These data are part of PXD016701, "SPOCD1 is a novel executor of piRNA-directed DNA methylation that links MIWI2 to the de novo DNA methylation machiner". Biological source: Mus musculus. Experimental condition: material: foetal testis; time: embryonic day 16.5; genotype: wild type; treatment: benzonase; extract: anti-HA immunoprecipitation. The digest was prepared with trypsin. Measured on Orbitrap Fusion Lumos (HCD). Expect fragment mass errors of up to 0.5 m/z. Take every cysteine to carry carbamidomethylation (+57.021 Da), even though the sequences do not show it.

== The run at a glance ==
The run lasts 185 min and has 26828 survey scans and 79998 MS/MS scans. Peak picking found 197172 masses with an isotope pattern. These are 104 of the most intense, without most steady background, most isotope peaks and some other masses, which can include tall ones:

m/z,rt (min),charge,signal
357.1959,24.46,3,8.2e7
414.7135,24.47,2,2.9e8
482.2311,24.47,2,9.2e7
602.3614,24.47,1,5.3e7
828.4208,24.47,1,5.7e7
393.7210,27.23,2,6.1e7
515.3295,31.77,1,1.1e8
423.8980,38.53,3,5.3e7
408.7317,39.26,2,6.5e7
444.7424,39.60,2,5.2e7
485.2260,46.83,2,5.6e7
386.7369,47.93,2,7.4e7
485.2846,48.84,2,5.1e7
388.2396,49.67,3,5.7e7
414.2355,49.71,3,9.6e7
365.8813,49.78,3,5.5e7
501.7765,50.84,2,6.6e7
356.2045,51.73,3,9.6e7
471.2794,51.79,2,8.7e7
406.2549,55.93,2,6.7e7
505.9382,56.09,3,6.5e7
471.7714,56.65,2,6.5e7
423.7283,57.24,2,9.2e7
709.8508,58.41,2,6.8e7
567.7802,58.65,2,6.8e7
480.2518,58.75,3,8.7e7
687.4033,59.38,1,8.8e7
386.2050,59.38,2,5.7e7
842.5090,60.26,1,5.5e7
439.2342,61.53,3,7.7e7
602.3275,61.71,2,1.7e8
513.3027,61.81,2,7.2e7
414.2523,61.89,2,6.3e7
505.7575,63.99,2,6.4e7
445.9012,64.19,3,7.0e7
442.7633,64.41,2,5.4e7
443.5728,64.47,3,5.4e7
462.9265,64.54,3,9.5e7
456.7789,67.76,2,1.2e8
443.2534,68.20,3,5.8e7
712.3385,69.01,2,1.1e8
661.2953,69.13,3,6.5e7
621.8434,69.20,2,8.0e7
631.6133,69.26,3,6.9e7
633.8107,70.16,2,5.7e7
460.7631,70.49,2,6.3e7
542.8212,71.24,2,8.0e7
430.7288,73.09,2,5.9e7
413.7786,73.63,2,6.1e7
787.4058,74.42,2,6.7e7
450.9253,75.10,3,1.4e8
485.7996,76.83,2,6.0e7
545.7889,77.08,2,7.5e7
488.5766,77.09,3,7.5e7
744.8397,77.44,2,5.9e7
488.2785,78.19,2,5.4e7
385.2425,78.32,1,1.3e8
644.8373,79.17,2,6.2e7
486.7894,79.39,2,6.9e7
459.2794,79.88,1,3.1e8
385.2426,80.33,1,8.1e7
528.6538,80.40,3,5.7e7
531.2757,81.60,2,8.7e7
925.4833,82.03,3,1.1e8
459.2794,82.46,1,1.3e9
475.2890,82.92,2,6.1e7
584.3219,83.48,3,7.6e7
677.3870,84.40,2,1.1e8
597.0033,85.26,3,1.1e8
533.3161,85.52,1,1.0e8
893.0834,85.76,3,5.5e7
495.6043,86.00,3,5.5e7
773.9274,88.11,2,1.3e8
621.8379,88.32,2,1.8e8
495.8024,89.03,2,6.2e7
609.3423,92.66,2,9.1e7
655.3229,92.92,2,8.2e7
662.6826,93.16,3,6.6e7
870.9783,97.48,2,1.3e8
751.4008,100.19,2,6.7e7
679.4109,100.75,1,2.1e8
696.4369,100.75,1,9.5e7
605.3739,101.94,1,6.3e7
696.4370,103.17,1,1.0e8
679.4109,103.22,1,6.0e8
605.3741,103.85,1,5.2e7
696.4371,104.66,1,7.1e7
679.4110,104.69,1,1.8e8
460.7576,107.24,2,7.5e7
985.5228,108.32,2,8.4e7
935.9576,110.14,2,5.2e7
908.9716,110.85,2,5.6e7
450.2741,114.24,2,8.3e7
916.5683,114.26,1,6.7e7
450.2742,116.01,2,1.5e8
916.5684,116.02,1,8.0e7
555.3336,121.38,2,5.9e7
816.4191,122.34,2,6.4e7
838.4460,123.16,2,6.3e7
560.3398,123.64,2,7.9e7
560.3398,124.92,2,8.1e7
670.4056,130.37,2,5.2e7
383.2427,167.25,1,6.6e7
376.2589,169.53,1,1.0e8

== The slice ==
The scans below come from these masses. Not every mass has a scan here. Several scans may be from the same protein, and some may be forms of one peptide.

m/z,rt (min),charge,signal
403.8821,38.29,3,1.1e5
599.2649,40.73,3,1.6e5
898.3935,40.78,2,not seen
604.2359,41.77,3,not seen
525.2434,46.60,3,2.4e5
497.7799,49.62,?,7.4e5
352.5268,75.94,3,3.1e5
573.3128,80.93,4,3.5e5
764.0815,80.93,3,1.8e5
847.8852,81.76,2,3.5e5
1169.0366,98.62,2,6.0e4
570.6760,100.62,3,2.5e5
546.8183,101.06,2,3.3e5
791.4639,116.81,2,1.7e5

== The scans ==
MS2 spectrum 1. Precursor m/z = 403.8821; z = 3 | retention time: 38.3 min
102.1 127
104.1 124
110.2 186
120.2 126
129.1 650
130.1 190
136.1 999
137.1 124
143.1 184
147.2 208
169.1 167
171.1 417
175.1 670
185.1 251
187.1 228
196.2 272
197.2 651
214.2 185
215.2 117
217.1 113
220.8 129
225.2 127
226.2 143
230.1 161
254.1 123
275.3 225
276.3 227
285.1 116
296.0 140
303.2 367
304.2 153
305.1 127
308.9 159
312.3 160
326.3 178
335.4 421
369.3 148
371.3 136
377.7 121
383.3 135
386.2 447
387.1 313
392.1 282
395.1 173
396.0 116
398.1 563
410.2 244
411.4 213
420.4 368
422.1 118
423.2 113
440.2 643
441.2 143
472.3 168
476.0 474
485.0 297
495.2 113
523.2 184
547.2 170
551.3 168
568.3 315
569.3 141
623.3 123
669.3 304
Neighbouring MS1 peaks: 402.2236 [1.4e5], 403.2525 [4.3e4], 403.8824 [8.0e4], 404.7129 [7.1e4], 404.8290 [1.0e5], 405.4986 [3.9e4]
Fragment annotation: y1 (175.1); y2 (303.2); y3 (440.2); y4 (568.3); y5 (669.3); y5 2+ (335.4); y7 2+ (420.4); y8 2+ (485.0); b3 (371.3); y4-NH3 (551.3); b2-NH3 (225.2); b4-H2O (410.2); b5-H2O (523.2); a2 (214.2); precursor-H2O 3+ (398.1); immonium H (110.2); y3 isotope (441.2); y4 isotope (569.3)
Hits: {"QIEGLTQHQR": 0.99}

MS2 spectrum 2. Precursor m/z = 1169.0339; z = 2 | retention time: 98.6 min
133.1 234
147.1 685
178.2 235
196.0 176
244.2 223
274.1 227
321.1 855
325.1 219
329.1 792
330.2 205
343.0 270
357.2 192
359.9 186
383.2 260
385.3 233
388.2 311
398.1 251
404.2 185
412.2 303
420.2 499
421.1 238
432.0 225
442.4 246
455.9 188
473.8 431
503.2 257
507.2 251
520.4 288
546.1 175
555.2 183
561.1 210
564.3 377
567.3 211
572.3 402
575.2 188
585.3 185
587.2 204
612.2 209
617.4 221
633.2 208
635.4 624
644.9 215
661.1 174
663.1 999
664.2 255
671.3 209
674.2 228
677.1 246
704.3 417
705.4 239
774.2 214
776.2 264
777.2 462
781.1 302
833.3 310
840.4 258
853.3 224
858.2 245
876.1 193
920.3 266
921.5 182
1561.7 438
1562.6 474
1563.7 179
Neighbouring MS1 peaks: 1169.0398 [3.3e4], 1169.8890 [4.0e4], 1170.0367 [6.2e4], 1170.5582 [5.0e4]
Fragment annotation: y1 (147.1); y4 (388.2); y7 (704.3); y8 (833.3); y9 (920.3); y15 (1561.7); y15 2+ (781.1); b2 (321.1); b3 (420.2); b4 (507.2); b5 (564.3); b6 (663.1); b7 (776.2); b5-H2O (546.1); a1 (133.1); b6 isotope (664.2); y7 isotope (705.4); y9 isotope (921.5); y15 isotope (1562.6)
Hits: {"CCVSGVIPTAGEWSEGCVAAVK": 0.99}

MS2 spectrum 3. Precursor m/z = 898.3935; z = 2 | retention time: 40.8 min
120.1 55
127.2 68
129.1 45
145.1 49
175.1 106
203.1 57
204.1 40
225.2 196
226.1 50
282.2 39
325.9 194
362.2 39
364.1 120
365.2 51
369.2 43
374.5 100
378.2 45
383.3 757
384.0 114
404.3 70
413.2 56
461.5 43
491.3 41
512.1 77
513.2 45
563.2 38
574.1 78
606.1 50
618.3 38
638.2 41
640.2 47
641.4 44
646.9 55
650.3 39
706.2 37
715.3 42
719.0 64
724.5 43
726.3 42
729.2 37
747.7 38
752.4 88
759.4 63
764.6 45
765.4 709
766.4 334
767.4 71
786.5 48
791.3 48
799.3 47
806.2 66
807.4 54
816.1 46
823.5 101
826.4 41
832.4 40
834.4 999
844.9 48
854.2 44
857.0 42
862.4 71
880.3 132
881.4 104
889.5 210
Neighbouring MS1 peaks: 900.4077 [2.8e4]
Fragment annotation: y3 (364.1); y5 (606.1); b2 (225.2); b3 (325.9); b4 (383.3); b5 (512.1); b6 (640.2); y1-H2O (129.1)
Hits: {"SHTGEKPYECIECGK with an M+1 precursor": 0.95}

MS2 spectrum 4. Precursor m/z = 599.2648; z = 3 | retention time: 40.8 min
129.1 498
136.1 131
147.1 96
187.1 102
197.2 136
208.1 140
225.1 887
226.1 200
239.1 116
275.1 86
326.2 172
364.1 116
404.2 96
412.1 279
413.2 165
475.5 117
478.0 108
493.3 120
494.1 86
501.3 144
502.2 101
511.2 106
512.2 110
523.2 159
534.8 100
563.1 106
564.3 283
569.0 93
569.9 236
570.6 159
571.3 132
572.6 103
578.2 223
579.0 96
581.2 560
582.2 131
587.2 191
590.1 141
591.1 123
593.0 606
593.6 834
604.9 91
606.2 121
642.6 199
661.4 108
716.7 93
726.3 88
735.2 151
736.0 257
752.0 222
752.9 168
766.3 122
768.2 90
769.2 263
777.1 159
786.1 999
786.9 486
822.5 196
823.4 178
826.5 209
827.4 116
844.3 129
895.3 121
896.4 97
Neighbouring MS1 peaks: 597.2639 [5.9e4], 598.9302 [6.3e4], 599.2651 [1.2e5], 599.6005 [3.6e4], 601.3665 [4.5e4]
Fragment annotation: y1 (147.1); y3 (364.1); y4 (493.3); y5 (606.2); y6 (766.3); y7 (895.3); y9 2+ (578.2); y12 2+ (735.2); y13 2+ (786.1); b2 (225.1); b3 (326.2); b5 (512.2); y1-H2O (129.1); y2-NH3 (187.1); precursor-H2O 3+ (593.0); immonium Y (136.1)
Hits: {"SHTGEKPYECIECGK with an M+1 precursor": 0.99}

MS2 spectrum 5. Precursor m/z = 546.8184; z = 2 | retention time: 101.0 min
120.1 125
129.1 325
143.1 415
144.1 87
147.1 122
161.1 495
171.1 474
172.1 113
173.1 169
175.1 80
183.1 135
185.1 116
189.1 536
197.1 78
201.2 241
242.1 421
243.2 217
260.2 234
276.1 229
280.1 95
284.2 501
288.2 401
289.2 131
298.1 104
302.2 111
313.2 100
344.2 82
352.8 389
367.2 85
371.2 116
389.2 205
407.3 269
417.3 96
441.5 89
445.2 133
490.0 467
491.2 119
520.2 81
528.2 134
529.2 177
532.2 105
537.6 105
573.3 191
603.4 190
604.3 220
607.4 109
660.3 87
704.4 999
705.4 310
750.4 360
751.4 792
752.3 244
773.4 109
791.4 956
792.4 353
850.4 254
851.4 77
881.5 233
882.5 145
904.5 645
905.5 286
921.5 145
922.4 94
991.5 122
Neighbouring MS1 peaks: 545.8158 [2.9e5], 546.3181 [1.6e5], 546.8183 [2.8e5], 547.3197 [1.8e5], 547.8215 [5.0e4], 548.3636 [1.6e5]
Fragment annotation: y2 (260.2); y3 (407.3); y4 (520.2); y5 (607.4); y6 (704.4); y6 2+ (352.8); y7 (791.4); y8 (904.5); y9 (991.5); b2 (189.1); b3 (302.2); b4 (389.2); b6 (573.3); y2-H2O (242.1); y7-H2O (773.4); b2-H2O (171.1); b3-H2O (284.2); b4-H2O (371.2); a2 (161.1); immonium F (120.1); y6 isotope (705.4); y7 isotope (792.4); y8 isotope (905.5)
Hits: {"TSLSPSIFKL": 0.99}

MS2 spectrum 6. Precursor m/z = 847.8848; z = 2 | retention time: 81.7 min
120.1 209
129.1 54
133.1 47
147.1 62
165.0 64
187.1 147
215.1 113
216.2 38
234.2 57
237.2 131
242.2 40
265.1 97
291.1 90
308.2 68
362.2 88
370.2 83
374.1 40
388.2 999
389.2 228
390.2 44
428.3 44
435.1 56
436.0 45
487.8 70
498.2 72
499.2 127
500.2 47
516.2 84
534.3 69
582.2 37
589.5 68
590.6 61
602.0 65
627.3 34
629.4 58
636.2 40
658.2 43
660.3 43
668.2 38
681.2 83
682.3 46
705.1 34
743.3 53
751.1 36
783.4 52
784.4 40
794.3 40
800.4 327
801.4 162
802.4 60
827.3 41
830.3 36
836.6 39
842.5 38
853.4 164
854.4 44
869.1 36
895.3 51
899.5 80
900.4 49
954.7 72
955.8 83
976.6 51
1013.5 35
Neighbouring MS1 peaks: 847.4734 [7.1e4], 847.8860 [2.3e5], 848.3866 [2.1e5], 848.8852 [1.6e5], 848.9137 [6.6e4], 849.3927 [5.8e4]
Fragment annotation: y1 (147.1); y2 (234.2); y3 (291.1); y4 (388.2); y5 (516.2); y6 (629.4); y7 (743.3); y8 (800.4); y9 (899.5); y10 (1013.5); b2 (215.1); b3 (362.2); b5 (682.3); b7 (895.3); y1-H2O (129.1); y4-H2O (370.2); y5-NH3 (499.2); y8-NH3 (783.4); a2 (187.1); immonium F (120.1); y4 isotope (389.2); y5-NH3 isotope (500.2); y8 isotope (801.4); y9 isotope (900.4)
Hits: {"DVFCCNVGNLQPGSK": 0.99}

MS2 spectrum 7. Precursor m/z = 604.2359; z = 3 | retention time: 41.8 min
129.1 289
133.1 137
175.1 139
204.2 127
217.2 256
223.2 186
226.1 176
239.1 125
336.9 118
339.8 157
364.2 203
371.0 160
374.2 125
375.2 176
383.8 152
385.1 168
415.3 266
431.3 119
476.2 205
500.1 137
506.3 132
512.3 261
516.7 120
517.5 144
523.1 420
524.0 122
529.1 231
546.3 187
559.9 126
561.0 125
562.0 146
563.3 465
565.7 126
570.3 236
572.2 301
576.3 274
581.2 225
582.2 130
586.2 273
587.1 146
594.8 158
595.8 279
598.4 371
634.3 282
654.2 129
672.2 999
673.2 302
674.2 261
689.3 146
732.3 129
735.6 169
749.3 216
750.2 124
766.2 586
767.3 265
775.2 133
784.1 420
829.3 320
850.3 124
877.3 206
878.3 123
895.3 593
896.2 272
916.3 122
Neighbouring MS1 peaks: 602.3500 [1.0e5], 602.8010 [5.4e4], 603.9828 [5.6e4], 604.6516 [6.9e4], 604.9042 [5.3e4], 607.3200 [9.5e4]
Fragment annotation: y2 (204.2); y3 (364.2); y6 (766.2); y6 2+ (383.8); y7 (895.3); y9 2+ (570.3); b2 (239.1); b5 (512.3); b6 (672.2); b7 2+ (385.1); b8 (916.3); b9 2+ (523.1); b6-H2O (654.2); precursor-H2O 3+ (598.4); b6 isotope (673.2); y6 isotope (767.3); y7 isotope (896.2)
Hits: {"THTGDCPFECNQCGK": 0.99}

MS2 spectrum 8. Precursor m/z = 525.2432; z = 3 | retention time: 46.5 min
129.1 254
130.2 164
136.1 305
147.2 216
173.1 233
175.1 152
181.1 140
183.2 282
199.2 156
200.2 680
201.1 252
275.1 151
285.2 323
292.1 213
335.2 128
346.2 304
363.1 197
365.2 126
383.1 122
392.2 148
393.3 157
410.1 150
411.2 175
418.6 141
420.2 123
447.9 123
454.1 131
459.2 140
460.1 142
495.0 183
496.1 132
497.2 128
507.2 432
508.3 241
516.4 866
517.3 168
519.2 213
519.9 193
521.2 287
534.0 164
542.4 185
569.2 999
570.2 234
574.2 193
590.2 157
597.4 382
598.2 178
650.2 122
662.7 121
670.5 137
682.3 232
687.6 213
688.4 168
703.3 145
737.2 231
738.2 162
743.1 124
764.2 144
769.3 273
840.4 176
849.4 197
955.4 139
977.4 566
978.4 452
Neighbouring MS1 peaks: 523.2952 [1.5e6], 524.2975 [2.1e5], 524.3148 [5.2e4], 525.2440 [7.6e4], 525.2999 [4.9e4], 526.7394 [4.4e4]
Fragment annotation: y1 (175.1); y4 (569.2); y4 2+ (285.2); y5 (682.3); y6 (769.3); y7 (840.4); y8 (955.4); y9 2+ (542.4); b2 (200.2); b3 (363.1); y10-H2O 2+ (597.4); y2 or a3 (335.2); precursor-H2O 3+ (519.2); immonium Y (136.1); y4 isotope (570.2)
Hits: {"AQYQQDASLPHCR": 0.99}

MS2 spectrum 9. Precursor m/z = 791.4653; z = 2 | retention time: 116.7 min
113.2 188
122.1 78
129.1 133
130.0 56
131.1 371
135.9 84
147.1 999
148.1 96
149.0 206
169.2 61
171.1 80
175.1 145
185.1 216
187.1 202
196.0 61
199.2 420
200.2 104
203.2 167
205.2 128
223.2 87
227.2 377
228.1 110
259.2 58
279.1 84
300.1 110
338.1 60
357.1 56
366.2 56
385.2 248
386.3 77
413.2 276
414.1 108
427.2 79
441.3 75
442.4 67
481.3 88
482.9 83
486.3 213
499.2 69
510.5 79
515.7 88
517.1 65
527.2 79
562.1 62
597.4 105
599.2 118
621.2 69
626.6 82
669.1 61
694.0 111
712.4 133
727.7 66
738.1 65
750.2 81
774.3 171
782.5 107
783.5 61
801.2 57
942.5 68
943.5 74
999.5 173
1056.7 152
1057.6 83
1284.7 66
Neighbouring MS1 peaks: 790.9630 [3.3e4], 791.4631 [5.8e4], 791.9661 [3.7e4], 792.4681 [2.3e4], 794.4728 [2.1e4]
Fragment annotation: y1 (175.1); y3 (385.2); y4 (486.3); y5 (599.2); y6 (712.4); y8 (942.5); y9 (999.5); y10 (1056.7); y12 (1284.7); b2 (227.2); b4 (413.2); a2 (199.2); precursor-H2O 2+ (782.5); y3 isotope (386.3); b4 isotope (414.1); y10 isotope (1057.6)
Hits: {"LLADLGGTELLTPLR": 0.99}

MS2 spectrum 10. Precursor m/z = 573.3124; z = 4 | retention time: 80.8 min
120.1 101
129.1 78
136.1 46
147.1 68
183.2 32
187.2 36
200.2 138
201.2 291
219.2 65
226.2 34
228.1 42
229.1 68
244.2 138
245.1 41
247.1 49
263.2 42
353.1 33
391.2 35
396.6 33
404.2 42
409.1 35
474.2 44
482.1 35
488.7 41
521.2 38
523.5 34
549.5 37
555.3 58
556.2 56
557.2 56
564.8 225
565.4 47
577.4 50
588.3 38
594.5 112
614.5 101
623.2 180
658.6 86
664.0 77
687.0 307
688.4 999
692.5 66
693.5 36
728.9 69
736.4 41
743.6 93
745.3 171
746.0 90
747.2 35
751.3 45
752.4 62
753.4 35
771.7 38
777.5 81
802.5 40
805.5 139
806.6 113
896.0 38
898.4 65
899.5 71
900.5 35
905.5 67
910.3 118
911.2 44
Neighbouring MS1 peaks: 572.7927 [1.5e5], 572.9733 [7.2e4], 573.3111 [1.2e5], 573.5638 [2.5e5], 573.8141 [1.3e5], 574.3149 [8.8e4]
Fragment annotation: y1 (147.1); y2 (244.2); y5 (521.2); y11 2+ (594.5); y13 2+ (658.6); y14 2+ (687.0); y15 2+ (743.6); y20 3+ (688.4); b2 (229.1); b6 (692.5); b7 (805.5); y1-H2O (129.1); a2 (201.2); a7 (777.5); immonium Y (136.1); b6 isotope (693.5)
Hits: {"DIPRPILLGAGPNRPSDGGYPK": 0.99}

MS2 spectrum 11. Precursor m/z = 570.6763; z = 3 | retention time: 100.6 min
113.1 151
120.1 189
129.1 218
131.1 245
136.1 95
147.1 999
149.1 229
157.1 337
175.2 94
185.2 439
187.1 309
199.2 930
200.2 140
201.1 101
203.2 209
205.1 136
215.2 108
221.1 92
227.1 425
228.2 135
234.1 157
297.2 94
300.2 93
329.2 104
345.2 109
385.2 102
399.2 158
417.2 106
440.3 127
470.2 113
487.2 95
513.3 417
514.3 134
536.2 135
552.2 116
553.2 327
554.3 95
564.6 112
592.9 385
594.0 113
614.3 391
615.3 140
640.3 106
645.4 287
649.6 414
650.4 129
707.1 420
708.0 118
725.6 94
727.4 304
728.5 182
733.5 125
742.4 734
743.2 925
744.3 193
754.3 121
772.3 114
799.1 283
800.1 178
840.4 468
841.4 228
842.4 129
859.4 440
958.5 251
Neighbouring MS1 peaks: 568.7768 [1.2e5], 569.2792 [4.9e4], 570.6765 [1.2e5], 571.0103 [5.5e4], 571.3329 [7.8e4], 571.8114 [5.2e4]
Against scan 9, this peptide measures about 128.09 Da heavier. Shared peaks include scan 9's b2. Shifted by that mass: that scan's y3 to 513.3 (y4 here), y4 to 614.3 (y5 here), y5 to 727.4 (y6 here), y6 to 840.4 (y7 here).
Fragment annotation: y1 (147.1); y4 (513.3); y5 (614.3); y6 (727.4); y7 (840.4); y9 2+ (536.2); y11 2+ (592.9); y12 2+ (649.6); y13 2+ (707.1); y14 2+ (742.4); y15 2+ (799.1); b2 (227.1); b7 (640.3); y3-NH3 (399.2); a2 (199.2); a4 (385.2); y4 isotope (514.3); y5 isotope (615.3); y6 isotope (728.5); y7 isotope (841.4)
Hits: {"LLADLGGTELLTPLRK": 0.99}

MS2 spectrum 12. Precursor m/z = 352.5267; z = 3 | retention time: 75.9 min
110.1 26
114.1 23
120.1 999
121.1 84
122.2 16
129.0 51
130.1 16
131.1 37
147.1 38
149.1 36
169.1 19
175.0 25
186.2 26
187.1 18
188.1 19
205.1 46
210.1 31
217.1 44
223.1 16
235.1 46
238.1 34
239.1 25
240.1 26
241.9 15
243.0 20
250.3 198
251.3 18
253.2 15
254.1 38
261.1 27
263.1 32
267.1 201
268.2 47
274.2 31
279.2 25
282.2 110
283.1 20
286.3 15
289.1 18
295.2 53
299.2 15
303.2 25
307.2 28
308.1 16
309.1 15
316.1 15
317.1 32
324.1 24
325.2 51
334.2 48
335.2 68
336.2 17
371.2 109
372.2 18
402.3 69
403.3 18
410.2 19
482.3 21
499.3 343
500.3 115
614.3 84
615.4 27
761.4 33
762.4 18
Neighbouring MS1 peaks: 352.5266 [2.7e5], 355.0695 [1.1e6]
Fragment annotation: y1 (147.1); y2 (303.2); y3 (402.3); y4 (499.3); y4 2+ (250.3); y5 (614.3); y6 (761.4); b2 (295.2); b4 2+ (279.2); a2 (267.1); immonium F (120.1); y3 isotope (403.3); y4 isotope (500.3); y5 isotope (615.4); y6 isotope (762.4)
Hits: {"FFFDPVRK": 0.90}

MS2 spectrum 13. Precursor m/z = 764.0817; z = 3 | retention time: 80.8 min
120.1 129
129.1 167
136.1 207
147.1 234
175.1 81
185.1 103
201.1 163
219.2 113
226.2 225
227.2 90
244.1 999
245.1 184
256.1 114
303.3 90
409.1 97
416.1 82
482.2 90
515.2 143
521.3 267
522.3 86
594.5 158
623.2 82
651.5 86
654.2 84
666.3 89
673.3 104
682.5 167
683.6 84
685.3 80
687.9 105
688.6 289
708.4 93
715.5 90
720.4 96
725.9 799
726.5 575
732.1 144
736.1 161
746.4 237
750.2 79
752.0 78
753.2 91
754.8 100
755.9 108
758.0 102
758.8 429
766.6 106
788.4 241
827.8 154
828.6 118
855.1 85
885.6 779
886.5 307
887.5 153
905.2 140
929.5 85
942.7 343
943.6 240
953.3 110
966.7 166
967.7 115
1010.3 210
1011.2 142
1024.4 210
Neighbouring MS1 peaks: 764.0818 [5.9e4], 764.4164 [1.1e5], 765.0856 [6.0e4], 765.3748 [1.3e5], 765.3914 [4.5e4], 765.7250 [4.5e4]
Same neutral mass as scan 10, at another charge and at about the same time. Shared peaks include scan 10's y1, y2, y5 and y11 2+.
Fragment annotation: y1 (147.1); y2 (244.1); y5 (521.3); y11 2+ (594.5); y21 3+ (725.9); b4 (482.2); b14 2+ (736.1); b16 2+ (827.8); b17 2+ (885.6); b19 2+ (942.7); b20 2+ (1024.4); y1-H2O (129.1); y2-H2O (226.2); b7-NH3 (788.4); a2 (201.1); y18 2+ or b18-H2O 2+ (905.2); immonium Y (136.1); y5 isotope (522.3)
Hits: {"DIPRPILLGAGPNRPSDGGYPK": 0.90}

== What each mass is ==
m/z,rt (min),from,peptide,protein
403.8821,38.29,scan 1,QIEGLTQHQR,Zfp37
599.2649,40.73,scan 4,SHTGEKPYECIECGK with an M+1 precursor,Zfp37
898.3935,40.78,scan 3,SHTGEKPYECIECGK with an M+1 precursor,Zfp37
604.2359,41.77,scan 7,THTGDCPFECNQCGK,Zfp37
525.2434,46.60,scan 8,AQYQQDASLPHCR,Ercc2
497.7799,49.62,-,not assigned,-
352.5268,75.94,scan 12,FFFDPVRK,Hells
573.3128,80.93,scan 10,DIPRPILLGAGPNRPSDGGYPK,von Willebrand factor A domain-containing protein 5A (Q8BGF0)
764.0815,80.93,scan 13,DIPRPILLGAGPNRPSDGGYPK,von Willebrand factor A domain-containing protein 5A (Q8BGF0)
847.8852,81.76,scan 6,DVFCCNVGNLQPGSK,von Willebrand factor A domain-containing protein 5A (Q8BGF0)
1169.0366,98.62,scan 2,CCVSGVIPTAGEWSEGCVAAVK,Tdrd1
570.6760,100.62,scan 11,LLADLGGTELLTPLRK,von Willebrand factor A domain-containing protein 5A (Q8BGF0)
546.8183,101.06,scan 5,TSLSPSIFKL,von Willebrand factor A domain-containing protein 5A (Q8BGF0)
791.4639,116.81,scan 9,LLADLGGTELLTPLR,von Willebrand factor A domain-containing protein 5A (Q8BGF0)

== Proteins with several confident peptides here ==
- Scans 1, 3, 4 and 7: 3 peptides of Zinc finger protein 37 (Zfp37, P17141). These scans cover residues 472-486, 490-499 and 556-570 of its 594 residues.
- Scans 5, 6, 9, 10, 11 and 13: 5 peptides of von Willebrand factor A domain-containing protein 5A (AW551984, Q8BGF0). These scans cover residues 108-122, 360-375, 607-628 and 795-804 of its 804 residues.